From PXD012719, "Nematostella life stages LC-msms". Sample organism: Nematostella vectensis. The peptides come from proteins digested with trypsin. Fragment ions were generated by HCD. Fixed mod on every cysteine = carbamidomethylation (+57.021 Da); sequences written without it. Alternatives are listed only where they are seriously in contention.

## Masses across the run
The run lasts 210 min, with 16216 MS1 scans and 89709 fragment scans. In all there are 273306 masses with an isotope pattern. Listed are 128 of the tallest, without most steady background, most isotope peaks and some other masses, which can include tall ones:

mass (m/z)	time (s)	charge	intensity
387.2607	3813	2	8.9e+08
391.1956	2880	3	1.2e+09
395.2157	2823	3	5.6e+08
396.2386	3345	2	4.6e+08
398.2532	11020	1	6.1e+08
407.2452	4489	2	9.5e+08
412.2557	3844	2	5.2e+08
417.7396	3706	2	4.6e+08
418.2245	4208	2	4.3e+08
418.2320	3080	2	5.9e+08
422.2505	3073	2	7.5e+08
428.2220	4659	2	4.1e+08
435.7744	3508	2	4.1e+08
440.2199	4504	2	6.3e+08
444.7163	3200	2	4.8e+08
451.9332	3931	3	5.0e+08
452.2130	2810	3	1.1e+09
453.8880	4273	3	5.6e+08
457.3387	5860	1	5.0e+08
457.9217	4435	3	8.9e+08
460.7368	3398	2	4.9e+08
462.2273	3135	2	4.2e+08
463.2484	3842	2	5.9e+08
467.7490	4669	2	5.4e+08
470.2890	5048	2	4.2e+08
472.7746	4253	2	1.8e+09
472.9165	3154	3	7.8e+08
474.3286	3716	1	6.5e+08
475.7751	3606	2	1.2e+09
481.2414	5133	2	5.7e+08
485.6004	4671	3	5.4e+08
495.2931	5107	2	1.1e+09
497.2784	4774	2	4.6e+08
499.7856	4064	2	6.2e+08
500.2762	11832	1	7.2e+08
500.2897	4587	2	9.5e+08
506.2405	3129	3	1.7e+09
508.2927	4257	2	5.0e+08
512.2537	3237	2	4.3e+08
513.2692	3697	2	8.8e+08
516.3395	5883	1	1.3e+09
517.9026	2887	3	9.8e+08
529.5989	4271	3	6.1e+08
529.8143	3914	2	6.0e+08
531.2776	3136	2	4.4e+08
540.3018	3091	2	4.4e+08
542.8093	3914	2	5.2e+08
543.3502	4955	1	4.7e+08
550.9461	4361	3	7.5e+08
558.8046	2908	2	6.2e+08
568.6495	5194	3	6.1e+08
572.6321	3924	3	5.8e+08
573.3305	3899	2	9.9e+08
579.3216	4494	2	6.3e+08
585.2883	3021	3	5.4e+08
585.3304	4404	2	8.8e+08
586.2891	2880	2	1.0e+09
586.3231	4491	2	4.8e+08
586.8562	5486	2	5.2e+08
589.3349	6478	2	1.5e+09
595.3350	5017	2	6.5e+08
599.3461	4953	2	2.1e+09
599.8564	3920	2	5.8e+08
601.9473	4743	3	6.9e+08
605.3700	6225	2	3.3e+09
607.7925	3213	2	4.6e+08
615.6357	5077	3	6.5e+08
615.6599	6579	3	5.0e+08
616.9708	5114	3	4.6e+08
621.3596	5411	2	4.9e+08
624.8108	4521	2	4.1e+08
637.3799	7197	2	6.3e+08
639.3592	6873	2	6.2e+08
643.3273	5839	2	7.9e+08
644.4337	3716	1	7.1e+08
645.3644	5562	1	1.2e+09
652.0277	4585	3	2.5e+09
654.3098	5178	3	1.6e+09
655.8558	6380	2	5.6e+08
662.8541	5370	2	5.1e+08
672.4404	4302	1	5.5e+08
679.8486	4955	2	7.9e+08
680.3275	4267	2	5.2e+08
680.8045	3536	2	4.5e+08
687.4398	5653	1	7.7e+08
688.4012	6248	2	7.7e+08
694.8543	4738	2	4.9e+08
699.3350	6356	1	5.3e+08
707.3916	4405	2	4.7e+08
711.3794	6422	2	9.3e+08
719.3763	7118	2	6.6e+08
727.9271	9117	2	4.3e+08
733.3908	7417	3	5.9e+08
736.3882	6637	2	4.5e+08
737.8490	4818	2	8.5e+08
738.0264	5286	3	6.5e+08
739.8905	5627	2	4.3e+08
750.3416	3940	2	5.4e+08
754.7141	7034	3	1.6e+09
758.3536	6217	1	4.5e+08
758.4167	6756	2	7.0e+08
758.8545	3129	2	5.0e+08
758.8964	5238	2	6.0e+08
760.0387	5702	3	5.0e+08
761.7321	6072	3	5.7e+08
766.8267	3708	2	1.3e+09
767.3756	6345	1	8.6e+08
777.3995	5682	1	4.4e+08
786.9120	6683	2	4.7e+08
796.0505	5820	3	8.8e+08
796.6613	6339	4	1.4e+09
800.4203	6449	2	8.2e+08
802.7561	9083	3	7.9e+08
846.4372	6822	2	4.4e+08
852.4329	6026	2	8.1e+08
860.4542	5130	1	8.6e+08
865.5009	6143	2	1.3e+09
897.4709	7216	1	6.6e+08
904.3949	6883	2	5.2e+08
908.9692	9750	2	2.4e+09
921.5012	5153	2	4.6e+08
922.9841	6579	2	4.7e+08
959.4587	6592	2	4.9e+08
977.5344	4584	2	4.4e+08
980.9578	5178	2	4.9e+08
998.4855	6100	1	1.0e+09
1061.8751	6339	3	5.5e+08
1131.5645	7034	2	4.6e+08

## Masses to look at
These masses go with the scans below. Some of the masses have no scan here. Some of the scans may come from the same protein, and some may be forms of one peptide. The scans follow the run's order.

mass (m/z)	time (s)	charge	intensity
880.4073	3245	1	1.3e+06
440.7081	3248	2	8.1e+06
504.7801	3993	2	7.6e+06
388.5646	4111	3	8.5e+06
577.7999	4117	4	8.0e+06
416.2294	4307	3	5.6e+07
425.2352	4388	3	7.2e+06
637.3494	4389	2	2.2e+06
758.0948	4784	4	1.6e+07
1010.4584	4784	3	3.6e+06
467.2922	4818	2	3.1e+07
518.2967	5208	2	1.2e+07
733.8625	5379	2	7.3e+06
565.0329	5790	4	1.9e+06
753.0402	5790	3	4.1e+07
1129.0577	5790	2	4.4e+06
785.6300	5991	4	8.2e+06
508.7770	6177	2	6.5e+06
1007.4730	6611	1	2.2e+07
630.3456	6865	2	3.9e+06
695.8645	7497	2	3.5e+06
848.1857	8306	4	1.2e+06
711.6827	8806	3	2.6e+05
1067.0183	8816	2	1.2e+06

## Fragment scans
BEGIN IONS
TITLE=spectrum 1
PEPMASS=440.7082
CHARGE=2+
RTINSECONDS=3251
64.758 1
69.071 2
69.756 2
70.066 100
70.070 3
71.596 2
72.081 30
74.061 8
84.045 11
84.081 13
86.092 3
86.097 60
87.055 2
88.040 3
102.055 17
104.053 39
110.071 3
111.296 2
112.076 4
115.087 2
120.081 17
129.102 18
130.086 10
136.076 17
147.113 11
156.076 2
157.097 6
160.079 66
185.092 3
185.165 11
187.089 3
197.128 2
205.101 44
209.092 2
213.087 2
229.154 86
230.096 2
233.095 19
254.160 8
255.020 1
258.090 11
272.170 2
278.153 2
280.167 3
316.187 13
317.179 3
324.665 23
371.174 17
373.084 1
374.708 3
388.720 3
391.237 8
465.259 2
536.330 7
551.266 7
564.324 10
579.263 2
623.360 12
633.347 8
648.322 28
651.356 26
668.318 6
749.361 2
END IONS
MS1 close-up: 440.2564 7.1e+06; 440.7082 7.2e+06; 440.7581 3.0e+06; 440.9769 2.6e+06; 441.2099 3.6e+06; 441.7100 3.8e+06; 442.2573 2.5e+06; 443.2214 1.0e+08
Ranked matches:
#1 MTPCLMK (99%)
Source protein: Saccharopine dehydrogenase [NAD(+), L-lysine-forming] (NEMVEDRAFT_v1g165768, A7S2W5)
Ions assigned:
147.113 y(1)
278.153 y(2)
391.237 y(3)
551.266 y(4)
648.322 y(5)
324.665 y(5)(2+)
749.361 y(6)
233.095 b(2)
129.102 y(1)-18
130.086 y(1)-17
205.101 a(2)
230.096 int. PC-28
258.090 int. PC
371.174 int. PCL
70.066 immonium P
74.061 immonium T
84.081 immonium K-17
86.097 immonium L/I
104.053 immonium M

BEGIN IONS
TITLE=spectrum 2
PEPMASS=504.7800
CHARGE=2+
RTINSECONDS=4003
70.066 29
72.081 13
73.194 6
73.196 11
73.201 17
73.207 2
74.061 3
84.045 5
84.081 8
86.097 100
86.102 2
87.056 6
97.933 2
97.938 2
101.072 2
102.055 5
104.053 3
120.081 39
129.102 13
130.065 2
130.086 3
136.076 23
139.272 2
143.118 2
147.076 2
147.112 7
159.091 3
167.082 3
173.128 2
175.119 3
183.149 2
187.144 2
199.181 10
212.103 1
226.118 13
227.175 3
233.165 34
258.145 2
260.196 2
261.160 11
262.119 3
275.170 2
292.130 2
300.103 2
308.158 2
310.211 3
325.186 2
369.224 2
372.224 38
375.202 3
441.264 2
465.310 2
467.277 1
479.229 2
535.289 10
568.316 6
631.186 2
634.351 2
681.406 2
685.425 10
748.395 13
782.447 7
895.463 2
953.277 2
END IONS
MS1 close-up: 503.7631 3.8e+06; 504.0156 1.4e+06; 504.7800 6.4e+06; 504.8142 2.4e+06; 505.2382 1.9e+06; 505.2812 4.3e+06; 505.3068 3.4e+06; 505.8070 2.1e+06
Ranked matches:
#1 IFNVYPQK (99%)
Source protein: dihydropyrimidinase (NEMVEDRAFT_v1g161336, A7RPQ7)
Ions assigned:
147.112 y(1)
275.170 y(2)
372.224 y(3)
535.289 y(4)
634.351 y(5)
748.395 y(6)
895.463 y(7)
261.160 b(2)
375.202 b(3)
129.102 y(1)-18
130.086 y(1)-17
258.145 y(2)-17
233.165 a(2)
226.118 int. PQ
262.119 int. FN
70.066 immonium P
72.081 immonium V
84.045 immonium Q-17
84.081 immonium K-17
86.097 immonium L/I
87.056 immonium N
101.072 immonium Q
120.081 immonium F
136.076 immonium Y

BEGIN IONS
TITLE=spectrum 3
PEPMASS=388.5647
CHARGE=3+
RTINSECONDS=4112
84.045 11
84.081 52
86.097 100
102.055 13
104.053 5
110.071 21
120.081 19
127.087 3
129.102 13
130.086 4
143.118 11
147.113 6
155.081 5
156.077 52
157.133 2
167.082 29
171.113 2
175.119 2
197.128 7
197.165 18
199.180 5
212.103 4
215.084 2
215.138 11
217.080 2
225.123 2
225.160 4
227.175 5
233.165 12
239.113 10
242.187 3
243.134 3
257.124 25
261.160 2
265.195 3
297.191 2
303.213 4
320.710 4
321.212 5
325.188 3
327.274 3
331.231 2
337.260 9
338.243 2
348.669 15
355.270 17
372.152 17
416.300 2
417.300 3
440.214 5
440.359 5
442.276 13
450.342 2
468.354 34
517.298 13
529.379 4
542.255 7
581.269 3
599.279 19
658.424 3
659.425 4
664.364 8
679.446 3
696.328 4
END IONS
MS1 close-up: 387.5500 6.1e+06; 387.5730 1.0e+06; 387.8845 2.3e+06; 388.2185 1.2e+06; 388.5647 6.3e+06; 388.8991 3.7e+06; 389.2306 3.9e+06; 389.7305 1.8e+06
Ranked matches:
#1 KLILPGGIDTH (99%)
Source protein: dihydropyrimidinase (NEMVEDRAFT_v1g161336, A7RPQ7)
Ions assigned:
156.077 y(1)
257.124 y(2)
372.152 y(3)
542.255 y(5)
599.279 y(6)
696.328 y(7)
348.669 y(7)(2+)
242.187 b(2)
355.270 b(3)
468.354 b(4)
679.446 b(7)
239.113 y(2)-18
581.269 y(6)-18
225.160 b(2)-17
337.260 b(3)-18
338.243 b(3)-17
450.342 b(4)-18
327.274 a(3)
440.359 a(4)
127.087 int. PG-28
143.118 int. GI-28
155.081 int. PG
171.113 int. GI
199.180 int. LI-28
212.103 int. PGG
217.080 int. DT
227.175 int. LI
325.188 int. LPGG
440.214 int. PGGID
84.081 immonium K-17
86.097 immonium L/I
110.071 immonium H

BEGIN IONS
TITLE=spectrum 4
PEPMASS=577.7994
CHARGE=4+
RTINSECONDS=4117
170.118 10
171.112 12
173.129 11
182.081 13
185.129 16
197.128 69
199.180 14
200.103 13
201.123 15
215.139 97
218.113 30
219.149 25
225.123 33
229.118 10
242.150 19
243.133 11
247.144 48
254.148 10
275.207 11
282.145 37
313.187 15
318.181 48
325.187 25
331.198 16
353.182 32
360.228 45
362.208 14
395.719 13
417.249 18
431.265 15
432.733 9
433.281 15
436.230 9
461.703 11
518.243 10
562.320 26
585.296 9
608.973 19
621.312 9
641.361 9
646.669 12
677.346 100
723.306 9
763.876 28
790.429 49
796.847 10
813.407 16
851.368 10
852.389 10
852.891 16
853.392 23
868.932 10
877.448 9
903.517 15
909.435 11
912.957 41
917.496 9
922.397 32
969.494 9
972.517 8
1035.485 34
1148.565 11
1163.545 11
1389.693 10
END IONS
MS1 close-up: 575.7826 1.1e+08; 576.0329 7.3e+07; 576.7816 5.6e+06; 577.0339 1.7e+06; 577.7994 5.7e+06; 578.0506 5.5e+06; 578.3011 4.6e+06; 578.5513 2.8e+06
Ranked matches:
#1 EIGAIAQVHAENGDLIDESAKK (99%)
Source protein: dihydropyrimidinase (NEMVEDRAFT_v1g161336, A7RPQ7)
Ions assigned:
275.207 y(2)
433.281 y(4)
562.320 y(5)
677.346 y(6)
790.429 y(7)
395.719 y(7)(2+)
903.517 y(8)
1389.693 y(13)
763.876 y(14)(2+)
813.407 y(15)(2+)
877.448 y(16)(2+)
585.296 y(16)(3+)
912.957 y(17)(2+)
608.973 y(17)(3+)
969.494 y(18)(2+)
646.669 y(18)(3+)
243.133 b(2)
868.932 y(16)-17(2+)
225.123 b(2)-18
282.145 b(3)-18
353.182 b(4)-18
972.517 b(10)-18
215.139 a(2)
171.112 int. IG
185.129 int. AI
200.103 int. AQ
201.123 int. DL-28
229.118 int. DL
242.150 int. IGA
313.187 int. IAQ
436.230 int. AQVH

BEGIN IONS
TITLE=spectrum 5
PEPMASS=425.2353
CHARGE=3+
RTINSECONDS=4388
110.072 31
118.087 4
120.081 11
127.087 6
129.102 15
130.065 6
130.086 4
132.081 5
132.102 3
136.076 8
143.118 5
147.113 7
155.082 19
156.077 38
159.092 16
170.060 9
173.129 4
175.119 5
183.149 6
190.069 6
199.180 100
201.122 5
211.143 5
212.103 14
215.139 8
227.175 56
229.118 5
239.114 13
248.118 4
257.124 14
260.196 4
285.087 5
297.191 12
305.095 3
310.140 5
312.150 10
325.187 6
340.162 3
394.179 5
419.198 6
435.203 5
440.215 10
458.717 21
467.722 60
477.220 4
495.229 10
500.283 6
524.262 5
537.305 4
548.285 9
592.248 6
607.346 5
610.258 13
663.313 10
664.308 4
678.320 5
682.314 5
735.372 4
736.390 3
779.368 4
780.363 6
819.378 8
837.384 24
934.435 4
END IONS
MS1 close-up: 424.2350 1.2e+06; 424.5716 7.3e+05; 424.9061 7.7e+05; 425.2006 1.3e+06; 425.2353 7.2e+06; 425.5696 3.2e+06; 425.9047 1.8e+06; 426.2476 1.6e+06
Ranked matches:
#1 LILPGGIDTHTH (99%)
Source protein: dihydropyrimidinase (NEMVEDRAFT_v1g161336, A7RPQ7)
Ions assigned:
156.077 y(1)
257.124 y(2)
394.179 y(3)
495.229 y(4)
248.118 y(4)(2+)
610.258 y(5)
780.363 y(7)
837.384 y(8)
419.198 y(8)(2+)
934.435 y(9)
467.722 y(9)(2+)
312.150 y(9)(3+)
524.262 y(10)(2+)
227.175 b(2)
239.114 y(2)-18
477.220 y(4)-18
592.248 y(5)-18
819.378 y(8)-18
458.717 y(9)-18(2+)
500.283 b(10)-18(2+)
199.180 a(2)
127.087 int. PG-28
155.082 int. PG
183.149 int. LP-28
201.122 int. ID-28
211.143 int. LP
212.103 int. PGG
229.118 int. ID
325.187 int. LPGG
340.162 int. THT
440.215 int. PGGID
110.072 immonium H

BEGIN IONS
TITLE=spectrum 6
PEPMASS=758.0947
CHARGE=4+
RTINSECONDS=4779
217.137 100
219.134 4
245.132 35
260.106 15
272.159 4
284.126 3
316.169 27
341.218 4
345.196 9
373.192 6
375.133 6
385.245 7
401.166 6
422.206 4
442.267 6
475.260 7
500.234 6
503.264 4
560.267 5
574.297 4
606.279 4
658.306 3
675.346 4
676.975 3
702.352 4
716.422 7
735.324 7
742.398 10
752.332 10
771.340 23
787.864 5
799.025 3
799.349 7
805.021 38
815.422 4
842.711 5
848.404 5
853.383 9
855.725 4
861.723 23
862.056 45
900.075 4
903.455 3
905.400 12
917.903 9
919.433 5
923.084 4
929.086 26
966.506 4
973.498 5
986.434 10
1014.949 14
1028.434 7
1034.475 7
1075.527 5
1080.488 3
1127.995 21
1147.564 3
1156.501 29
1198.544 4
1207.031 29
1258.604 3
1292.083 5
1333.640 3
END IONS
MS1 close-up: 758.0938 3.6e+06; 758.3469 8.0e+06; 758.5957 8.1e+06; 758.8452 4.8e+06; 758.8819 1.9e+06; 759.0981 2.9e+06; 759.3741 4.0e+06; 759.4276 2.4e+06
Ranked matches:
#1 MIAMGITGPEGHEMCRPEEVEAEATQR (99%)
Source protein: dihydropyrimidinase (NEMVEDRAFT_v1g161336, A7RPQ7)
Ions assigned:
475.260 y(4)
675.346 y(6)
903.455 y(8)
1258.604 y(11)
787.864 y(13)(2+)
853.383 y(14)(2+)
917.903 y(15)(2+)
986.434 y(16)(2+)
1014.949 y(17)(2+)
676.975 y(17)(3+)
1127.995 y(19)(2+)
752.332 y(19)(3+)
1156.501 y(20)(2+)
771.340 y(20)(3+)
1207.031 y(21)(2+)
805.021 y(21)(3+)
842.711 y(22)(3+)
1292.083 y(23)(2+)
861.723 y(23)(3+)
905.400 y(24)(3+)
929.086 y(25)(3+)
245.132 b(2)
316.169 b(3)
658.306 y(6)-17
217.137 a(2)
260.106 int. AMG
272.159 int. GIT
284.126 int. GPE
373.192 int. IAMG
401.166 int. EAEA
862.056 y(23)(3+)+i

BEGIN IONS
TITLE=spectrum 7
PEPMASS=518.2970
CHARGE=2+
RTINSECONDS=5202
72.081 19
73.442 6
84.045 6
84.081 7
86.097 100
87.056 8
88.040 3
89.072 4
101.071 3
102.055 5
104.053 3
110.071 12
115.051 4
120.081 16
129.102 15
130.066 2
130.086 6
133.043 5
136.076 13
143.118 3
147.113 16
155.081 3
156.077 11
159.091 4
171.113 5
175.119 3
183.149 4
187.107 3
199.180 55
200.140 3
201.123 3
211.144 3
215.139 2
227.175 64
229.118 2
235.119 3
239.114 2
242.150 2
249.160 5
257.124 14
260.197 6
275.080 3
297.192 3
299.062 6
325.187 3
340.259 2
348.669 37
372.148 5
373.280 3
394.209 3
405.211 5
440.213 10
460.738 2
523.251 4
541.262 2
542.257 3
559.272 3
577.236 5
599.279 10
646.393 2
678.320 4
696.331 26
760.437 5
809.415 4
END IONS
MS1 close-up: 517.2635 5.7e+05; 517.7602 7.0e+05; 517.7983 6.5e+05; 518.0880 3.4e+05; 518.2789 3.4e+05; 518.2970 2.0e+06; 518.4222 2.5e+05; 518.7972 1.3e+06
Against scan 3, the neutral mass is about 128.09 Da lighter. Shared peaks include that scan's y(1), y(2), y(3), y(5), y(6), y(7) and y(7)(2+). Moved by the same mass: scan 3's b(3) to 227.175 (b(2) here), b(4) to 340.259 (b(3) here).
Ranked matches:
#1 LILPGGIDTH (99%)
Source protein: dihydropyrimidinase (NEMVEDRAFT_v1g161336, A7RPQ7)
Ions assigned:
156.077 y(1)
257.124 y(2)
372.148 y(3)
542.257 y(5)
599.279 y(6)
696.331 y(7)
348.669 y(7)(2+)
809.415 y(8)
405.211 y(8)(2+)
227.175 b(2)
340.259 b(3)
239.114 y(2)-18
678.320 y(7)-18
199.180 a(2)
87.056 int. GG-28
115.051 int. GG
143.118 int. GI-28
155.081 int. PG
171.113 int. GI
183.149 int. LP-28
201.123 int. ID-28
211.144 int. LP
229.118 int. ID
325.187 int. LPGG
440.213 int. PGGID
541.262 int. PGGIDT
86.097 immonium L/I
88.040 immonium D
110.071 immonium H

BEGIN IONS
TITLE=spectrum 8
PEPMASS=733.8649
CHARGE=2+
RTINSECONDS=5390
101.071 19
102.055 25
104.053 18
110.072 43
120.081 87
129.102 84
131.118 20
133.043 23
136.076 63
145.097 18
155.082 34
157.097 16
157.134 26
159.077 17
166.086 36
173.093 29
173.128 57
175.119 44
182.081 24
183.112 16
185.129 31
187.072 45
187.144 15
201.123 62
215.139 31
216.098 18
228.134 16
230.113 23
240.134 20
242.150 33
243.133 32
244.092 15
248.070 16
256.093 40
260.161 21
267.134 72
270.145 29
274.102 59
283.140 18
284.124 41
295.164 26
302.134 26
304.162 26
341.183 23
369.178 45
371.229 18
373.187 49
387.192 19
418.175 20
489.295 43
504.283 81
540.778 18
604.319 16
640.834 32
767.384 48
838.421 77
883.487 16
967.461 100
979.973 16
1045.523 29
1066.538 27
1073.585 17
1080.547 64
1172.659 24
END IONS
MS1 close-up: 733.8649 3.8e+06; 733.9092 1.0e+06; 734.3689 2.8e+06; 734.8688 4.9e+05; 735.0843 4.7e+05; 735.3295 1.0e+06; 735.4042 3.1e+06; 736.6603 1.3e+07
Ranked matches:
#1 GESLLEAYDKWR (99%)
Source protein: dihydropyrimidinase (NEMVEDRAFT_v1g161336, A7RPQ7)
Ions assigned:
175.119 y(1)
489.295 y(3)
604.319 y(4)
767.384 y(5)
838.421 y(6)
967.461 y(7)
1080.547 y(8)
540.778 y(8)(2+)
640.834 y(10)(2+)
187.072 b(2)
274.102 b(3)
387.192 b(4)
256.093 b(3)-18
369.178 b(4)-18
159.077 a(2)
102.055 immonium E
136.076 immonium Y

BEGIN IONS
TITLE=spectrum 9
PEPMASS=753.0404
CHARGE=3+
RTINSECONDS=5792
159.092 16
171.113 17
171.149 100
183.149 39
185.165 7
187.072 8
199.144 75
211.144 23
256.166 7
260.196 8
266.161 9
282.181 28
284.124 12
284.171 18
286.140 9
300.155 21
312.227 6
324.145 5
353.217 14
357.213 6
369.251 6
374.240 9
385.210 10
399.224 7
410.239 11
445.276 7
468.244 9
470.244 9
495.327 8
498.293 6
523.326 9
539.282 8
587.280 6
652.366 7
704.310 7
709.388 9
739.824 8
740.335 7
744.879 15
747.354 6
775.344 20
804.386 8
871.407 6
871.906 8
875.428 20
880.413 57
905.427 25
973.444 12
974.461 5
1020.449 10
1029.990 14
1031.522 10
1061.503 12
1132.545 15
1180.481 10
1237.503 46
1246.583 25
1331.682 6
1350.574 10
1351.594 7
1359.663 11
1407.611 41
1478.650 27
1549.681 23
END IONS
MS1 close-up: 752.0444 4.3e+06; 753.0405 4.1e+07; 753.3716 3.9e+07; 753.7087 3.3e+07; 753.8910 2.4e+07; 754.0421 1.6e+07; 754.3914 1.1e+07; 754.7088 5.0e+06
Ranked matches:
#1 VVIGEPIAAGLGCDGTNYWHK (99%)
Source protein: dihydropyrimidinase (NEMVEDRAFT_v1g161336, A7RPQ7)
Ions assigned:
284.171 y(2)
470.244 y(3)
747.354 y(5)
905.427 y(7)
1020.449 y(8)
1180.481 y(9)
1237.503 y(10)
1350.574 y(11)
1407.611 y(12)
704.310 y(12)(2+)
1478.650 y(13)
739.824 y(13)(2+)
1549.681 y(14)
775.344 y(14)(2+)
880.413 y(16)(2+)
973.444 y(18)(2+)
1029.990 y(19)(2+)
199.144 b(2)
312.227 b(3)
369.251 b(4)
498.293 b(5)
266.161 y(2)-18
871.407 y(16)-18(2+)
871.906 y(16)-17(2+)
171.149 a(2)
171.113 int. IG
183.149 int. PI-28
187.072 int. GE
211.144 int. PI
256.166 int. IAA
282.181 int. PIA
284.124 int. GEP
300.155 int. IGE
324.145 int. WH
353.217 int. PIAA
399.224 int. VIGE
410.239 int. PIAAG
523.326 int. PIAAGL
159.092 immonium W

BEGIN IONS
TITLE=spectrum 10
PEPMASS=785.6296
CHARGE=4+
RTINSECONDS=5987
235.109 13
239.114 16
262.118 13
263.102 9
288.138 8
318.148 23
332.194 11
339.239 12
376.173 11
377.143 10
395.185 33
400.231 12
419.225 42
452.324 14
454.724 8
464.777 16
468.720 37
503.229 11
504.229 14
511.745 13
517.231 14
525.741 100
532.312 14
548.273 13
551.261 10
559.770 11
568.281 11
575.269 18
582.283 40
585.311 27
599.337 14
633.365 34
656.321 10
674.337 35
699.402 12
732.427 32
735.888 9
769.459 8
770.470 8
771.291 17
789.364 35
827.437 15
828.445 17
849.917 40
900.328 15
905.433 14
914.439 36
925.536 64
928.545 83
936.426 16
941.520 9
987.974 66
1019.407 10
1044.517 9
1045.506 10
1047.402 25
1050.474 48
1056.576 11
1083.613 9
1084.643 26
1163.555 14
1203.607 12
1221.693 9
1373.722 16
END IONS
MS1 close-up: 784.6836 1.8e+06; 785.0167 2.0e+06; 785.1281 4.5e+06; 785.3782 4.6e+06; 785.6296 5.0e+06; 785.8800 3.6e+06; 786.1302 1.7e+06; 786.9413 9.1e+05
Ranked matches:
#1 THHQAVDFNIFEGMECHGVPVVTISQGK as its M+2 isotope (99%)
Source protein: dihydropyrimidinase (NEMVEDRAFT_v1g161336, A7RPQ7)
Ions assigned:
332.194 y(3)
419.225 y(4)
532.312 y(5)
732.427 y(7)
928.545 y(9)
464.777 y(9)(2+)
1084.643 y(11)
1221.693 y(12)
849.917 y(16)(2+)
914.439 y(17)(2+)
987.974 y(18)(2+)
1044.517 y(19)(2+)
239.114 b(2)
376.173 b(3)
504.229 b(4)
575.269 b(5)
288.138 b(5)(2+)
674.337 b(6)
789.364 b(7)
395.185 b(7)(2+)
936.426 b(8)
468.720 b(8)(2+)
1050.474 b(9)
525.741 b(9)(2+)
1163.555 b(10)
582.283 b(10)(2+)
905.433 y(17)-18(2+)
656.321 b(6)-18
517.231 b(9)-17(2+)
235.109 int. DF-28
262.118 int. FN
263.102 int. DF
377.143 int. DFN

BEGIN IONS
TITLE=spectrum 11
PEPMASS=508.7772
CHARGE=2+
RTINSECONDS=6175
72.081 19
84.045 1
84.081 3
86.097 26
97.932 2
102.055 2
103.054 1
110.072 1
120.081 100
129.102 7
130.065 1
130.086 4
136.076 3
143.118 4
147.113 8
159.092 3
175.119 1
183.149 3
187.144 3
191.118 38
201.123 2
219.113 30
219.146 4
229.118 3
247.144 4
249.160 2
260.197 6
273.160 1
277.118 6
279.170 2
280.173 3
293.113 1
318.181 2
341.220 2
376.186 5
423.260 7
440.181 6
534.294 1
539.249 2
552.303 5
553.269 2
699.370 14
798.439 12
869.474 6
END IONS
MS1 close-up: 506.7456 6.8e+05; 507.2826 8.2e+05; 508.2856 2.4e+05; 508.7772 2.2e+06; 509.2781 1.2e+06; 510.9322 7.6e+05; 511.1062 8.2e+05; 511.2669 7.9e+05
Ranked matches:
#1 FAVFEYLK (99%)
Source protein: Citrate transport protein (NEMVEDRAFT_v1g237474, A7SSE4)
Ions assigned:
147.113 y(1)
260.197 y(2)
423.260 y(3)
552.303 y(4)
699.370 y(5)
798.439 y(6)
869.474 y(7)
219.113 b(2)
318.181 b(3)
129.102 y(1)-18
130.086 y(1)-17
534.294 y(4)-18
191.118 a(2)
247.144 int. VF
277.118 int. FE
293.113 int. EY
376.186 int. VFE
440.181 int. FEY
539.249 int. VFEY
553.269 int. FEYL
72.081 immonium V
84.045 immonium E-18
84.081 immonium K-17
86.097 immonium L/I
102.055 immonium E
120.081 immonium F
136.076 immonium Y

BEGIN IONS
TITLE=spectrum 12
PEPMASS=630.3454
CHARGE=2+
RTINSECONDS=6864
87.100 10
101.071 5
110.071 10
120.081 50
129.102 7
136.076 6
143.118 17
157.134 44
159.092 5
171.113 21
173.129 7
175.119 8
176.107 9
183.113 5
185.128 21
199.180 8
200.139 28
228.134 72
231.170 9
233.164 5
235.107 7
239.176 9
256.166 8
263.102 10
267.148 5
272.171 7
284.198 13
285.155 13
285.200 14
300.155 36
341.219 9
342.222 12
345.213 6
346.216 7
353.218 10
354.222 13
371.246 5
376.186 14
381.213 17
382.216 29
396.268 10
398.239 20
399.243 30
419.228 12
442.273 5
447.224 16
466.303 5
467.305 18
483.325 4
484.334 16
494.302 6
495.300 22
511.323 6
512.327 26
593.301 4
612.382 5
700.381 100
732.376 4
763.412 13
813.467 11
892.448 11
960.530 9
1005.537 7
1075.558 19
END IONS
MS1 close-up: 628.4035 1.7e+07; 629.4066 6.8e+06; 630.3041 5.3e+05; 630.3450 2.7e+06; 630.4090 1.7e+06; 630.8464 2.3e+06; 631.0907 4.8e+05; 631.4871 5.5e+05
Ranked matches:
#1 AIDFLPSMLPR (99%)
Source protein: Saccharopine dehydrogenase [NAD(+), L-lysine-forming] (NEMVEDRAFT_v1g165768, A7S2W5)
Ions assigned:
175.119 y(1)
272.171 y(2)
700.381 y(6)
813.467 y(7)
960.530 y(8)
1075.558 y(9)
185.128 b(2)
300.155 b(3)
447.224 b(4)
157.134 a(2)
419.228 a(4)
376.186 int. IDF
120.081 immonium F

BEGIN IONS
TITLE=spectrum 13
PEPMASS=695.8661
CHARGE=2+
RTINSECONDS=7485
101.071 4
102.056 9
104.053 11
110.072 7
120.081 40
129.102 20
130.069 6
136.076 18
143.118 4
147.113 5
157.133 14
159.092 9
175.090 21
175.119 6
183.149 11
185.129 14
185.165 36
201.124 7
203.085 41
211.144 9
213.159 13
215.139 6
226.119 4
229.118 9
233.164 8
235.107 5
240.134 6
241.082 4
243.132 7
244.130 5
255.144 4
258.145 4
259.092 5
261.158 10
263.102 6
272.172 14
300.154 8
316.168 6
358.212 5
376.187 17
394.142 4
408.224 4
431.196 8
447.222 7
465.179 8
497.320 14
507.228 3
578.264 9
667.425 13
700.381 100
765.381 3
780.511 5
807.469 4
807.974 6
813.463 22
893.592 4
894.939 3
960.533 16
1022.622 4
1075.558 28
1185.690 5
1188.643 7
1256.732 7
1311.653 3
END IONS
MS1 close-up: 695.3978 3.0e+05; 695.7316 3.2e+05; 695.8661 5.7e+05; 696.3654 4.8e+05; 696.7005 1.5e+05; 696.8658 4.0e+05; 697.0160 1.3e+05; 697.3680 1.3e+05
Relative to scan 12, this peptide measures about 131.04 Da heavier. The peaks in common include scan 12's y(1), y(2), y(6), y(7), y(8) and y(9). Moved by the same mass: that scan's b(2) to 316.168 (b(3) here), b(3) to 431.196 (b(4) here), b(4) to 578.264 (b(5) here).
Ranked matches:
#1 MAIDFLPSMLPR (99%)
Source protein: Saccharopine dehydrogenase [NAD(+), L-lysine-forming] (NEMVEDRAFT_v1g165768, A7S2W5)
Ions assigned:
175.119 y(1)
272.172 y(2)
700.381 y(6)
813.463 y(7)
960.533 y(8)
1075.558 y(9)
1188.643 y(10)
203.085 b(2)
316.168 b(3)
431.196 b(4)
578.264 b(5)
255.144 y(2)-17
175.090 a(2)
157.133 int. AI-28
183.149 int. LP-28
185.129 int. AI
201.124 int. ID-28
211.144 int. LP
229.118 int. ID
233.164 int. FL-28
235.107 int. DF-28
261.158 int. FL
263.102 int. DF
300.154 int. AID
358.212 int. FLP
376.187 int. IDF
447.222 int. AIDF
104.053 immonium M
120.081 immonium F

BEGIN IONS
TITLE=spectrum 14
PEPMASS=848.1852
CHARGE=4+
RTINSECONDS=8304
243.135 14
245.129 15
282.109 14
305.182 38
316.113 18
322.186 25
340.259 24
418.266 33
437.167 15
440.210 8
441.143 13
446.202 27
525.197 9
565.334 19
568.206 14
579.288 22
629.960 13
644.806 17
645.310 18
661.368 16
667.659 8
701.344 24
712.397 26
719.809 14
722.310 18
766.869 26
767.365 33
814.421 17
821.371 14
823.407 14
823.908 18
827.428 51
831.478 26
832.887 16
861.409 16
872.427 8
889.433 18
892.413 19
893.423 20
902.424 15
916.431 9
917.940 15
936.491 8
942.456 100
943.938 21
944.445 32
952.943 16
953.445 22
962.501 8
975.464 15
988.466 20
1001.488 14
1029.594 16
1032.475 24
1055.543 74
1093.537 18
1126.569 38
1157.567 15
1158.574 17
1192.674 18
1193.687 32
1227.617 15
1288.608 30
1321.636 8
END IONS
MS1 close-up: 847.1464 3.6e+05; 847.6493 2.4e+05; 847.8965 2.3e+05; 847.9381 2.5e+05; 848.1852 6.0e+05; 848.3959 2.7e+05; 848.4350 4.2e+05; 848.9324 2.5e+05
Ranked matches:
#1 LILPGGIDTHTHLQMPFMGTTAIDDFFIGTK as its M+2 isotope (90%)
Source protein: dihydropyrimidinase (NEMVEDRAFT_v1g161336, A7RPQ7)
Ions assigned:
305.182 y(3)
418.266 y(4)
565.334 y(5)
712.397 y(6)
827.428 y(7)
942.456 y(8)
1055.543 y(9)
1126.569 y(10)
1227.617 y(11)
340.259 b(3)
814.421 b(15)(2+)
936.491 b(17)(2+)
823.407 y(15)-18(2+)
872.427 y(16)-17(2+)
1001.488 y(18)-18(2+)
1158.574 b(22)-17(2+)
525.197 int. DDFF
823.908 y(15)-18(2+)+i

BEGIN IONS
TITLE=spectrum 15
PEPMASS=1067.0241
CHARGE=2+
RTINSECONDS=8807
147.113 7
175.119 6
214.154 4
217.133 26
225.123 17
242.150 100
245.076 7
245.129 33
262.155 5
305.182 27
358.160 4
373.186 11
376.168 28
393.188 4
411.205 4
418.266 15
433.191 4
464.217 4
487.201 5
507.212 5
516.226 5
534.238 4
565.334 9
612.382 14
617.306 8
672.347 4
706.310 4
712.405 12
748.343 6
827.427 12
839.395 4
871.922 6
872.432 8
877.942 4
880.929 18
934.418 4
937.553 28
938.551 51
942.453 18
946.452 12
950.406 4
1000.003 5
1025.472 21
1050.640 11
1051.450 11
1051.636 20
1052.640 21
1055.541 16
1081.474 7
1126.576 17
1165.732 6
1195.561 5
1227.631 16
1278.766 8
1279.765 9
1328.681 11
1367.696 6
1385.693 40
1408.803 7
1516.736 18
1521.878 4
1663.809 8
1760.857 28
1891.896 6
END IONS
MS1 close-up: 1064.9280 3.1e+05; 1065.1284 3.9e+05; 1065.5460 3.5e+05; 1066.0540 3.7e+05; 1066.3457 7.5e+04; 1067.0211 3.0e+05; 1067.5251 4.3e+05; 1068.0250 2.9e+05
Ranked matches:
#1 LQMPFMGTTAIDDFFIGTK (99%)
Source protein: dihydropyrimidinase (NEMVEDRAFT_v1g161336, A7RPQ7)
Ions assigned:
147.113 y(1)
305.182 y(3)
418.266 y(4)
565.334 y(5)
712.405 y(6)
827.427 y(7)
942.453 y(8)
1055.541 y(9)
1126.576 y(10)
1227.631 y(11)
1328.681 y(12)
1385.693 y(13)
1516.736 y(14)
1663.809 y(15)
1760.857 y(16)
880.929 y(16)(2+)
1891.896 y(17)
946.452 y(17)(2+)
242.150 b(2)
373.186 b(3)
617.306 b(5)
748.343 b(6)
1367.696 y(13)-18
871.922 y(16)-18(2+)
225.123 b(2)-17
214.154 a(2)
217.133 int. PF-28
245.129 int. PF
376.168 int. MPF
433.191 int. PFMG
507.212 int. MPFM
534.238 int. PFMGT

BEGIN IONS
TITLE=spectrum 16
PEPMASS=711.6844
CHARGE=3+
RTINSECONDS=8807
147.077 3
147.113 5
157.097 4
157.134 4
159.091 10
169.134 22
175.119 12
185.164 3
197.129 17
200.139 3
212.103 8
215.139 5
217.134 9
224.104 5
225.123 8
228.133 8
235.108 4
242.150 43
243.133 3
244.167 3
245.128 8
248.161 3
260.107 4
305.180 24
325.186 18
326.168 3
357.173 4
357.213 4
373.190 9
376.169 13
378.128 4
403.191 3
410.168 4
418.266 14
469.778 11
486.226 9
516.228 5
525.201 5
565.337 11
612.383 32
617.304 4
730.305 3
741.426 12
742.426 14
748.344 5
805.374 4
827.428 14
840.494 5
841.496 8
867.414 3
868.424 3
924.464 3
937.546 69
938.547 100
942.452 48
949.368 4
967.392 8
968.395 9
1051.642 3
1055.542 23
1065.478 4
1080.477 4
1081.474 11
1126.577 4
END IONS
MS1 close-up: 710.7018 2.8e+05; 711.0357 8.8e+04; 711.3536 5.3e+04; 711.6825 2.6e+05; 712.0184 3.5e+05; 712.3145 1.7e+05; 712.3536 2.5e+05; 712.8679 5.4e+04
The same neutral mass as scan 15, at another charge and at about the same time. Shared peaks include scan 15's y(1), y(3), y(4), y(5), y(7), y(8), y(9) and y(10).
Ranked matches:
#1 LQMPFMGTTAIDDFFIGTK (99%)
Source protein: dihydropyrimidinase (NEMVEDRAFT_v1g161336, A7RPQ7)
Ions assigned:
147.113 y(1)
248.161 y(2)
305.180 y(3)
418.266 y(4)
565.337 y(5)
827.428 y(7)
942.452 y(8)
1055.542 y(9)
1126.577 y(10)
242.150 b(2)
373.190 b(3)
617.304 b(5)
748.344 b(6)
805.374 b(7)
225.123 b(2)-17
376.169 int. MPF
378.128 int. DDF
410.168 int. DFF
525.201 int. DDFF

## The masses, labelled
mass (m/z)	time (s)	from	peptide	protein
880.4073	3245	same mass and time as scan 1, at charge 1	MTPCLMK	Saccharopine dehydrogenase [NAD(+), L-lysine-forming] (A7S2W5)
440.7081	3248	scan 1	MTPCLMK	Saccharopine dehydrogenase [NAD(+), L-lysine-forming] (A7S2W5)
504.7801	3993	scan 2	IFNVYPQK	dihydropyrimidinase (A7RPQ7)
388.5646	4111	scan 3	KLILPGGIDTH	dihydropyrimidinase (A7RPQ7)
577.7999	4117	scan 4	EIGAIAQVHAENGDLIDESAKK	dihydropyrimidinase (A7RPQ7)
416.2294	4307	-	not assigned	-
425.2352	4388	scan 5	LILPGGIDTHTH	dihydropyrimidinase (A7RPQ7)
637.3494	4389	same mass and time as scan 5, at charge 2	LILPGGIDTHTH	dihydropyrimidinase (A7RPQ7)
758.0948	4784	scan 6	MIAMGITGPEGHEMCRPEEVEAEATQR	dihydropyrimidinase (A7RPQ7)
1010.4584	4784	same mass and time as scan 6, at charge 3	MIAMGITGPEGHEMCRPEEVEAEATQR	dihydropyrimidinase (A7RPQ7)
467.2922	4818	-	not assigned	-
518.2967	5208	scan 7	LILPGGIDTH	dihydropyrimidinase (A7RPQ7)
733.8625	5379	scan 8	GESLLEAYDKWR	dihydropyrimidinase (A7RPQ7)
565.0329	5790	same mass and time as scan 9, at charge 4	VVIGEPIAAGLGCDGTNYWHK	dihydropyrimidinase (A7RPQ7)
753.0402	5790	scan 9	VVIGEPIAAGLGCDGTNYWHK	dihydropyrimidinase (A7RPQ7)
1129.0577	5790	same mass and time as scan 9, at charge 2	VVIGEPIAAGLGCDGTNYWHK	dihydropyrimidinase (A7RPQ7)
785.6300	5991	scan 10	THHQAVDFNIFEGMECHGVPVVTISQGK as its M+2 isotope	dihydropyrimidinase (A7RPQ7)
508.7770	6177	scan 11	FAVFEYLK	Citrate transport protein (A7SSE4)
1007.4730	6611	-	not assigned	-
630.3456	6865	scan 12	AIDFLPSMLPR	Saccharopine dehydrogenase [NAD(+), L-lysine-forming] (A7S2W5)
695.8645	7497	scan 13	MAIDFLPSMLPR	Saccharopine dehydrogenase [NAD(+), L-lysine-forming] (A7S2W5)
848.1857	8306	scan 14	LILPGGIDTHTHLQMPFMGTTAIDDFFIGTK as its M+2 isotope	dihydropyrimidinase (A7RPQ7)
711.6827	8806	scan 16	LQMPFMGTTAIDDFFIGTK	dihydropyrimidinase (A7RPQ7)
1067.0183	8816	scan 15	LQMPFMGTTAIDDFFIGTK	dihydropyrimidinase (A7RPQ7)

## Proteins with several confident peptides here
- Scans 1, 12 and 13: 3 peptides of Saccharopine dehydrogenase [NAD(+), L-lysine-forming] (NEMVEDRAFT_v1g165768, A7S2W5). These scans cover residues 320-331 and 341-347 of its 374 residues.
- Scans 2, 3, 4, 5, 6, 7, 8, 9, 10, 14, 15 and 16: 11 peptides of dihydropyrimidinase (NEMVEDRAFT_v1g161336, A7RPQ7). These scans cover residues 57-88, 107-118, 184-232, 267-287, 385-392 and 418-445 of its 569 residues.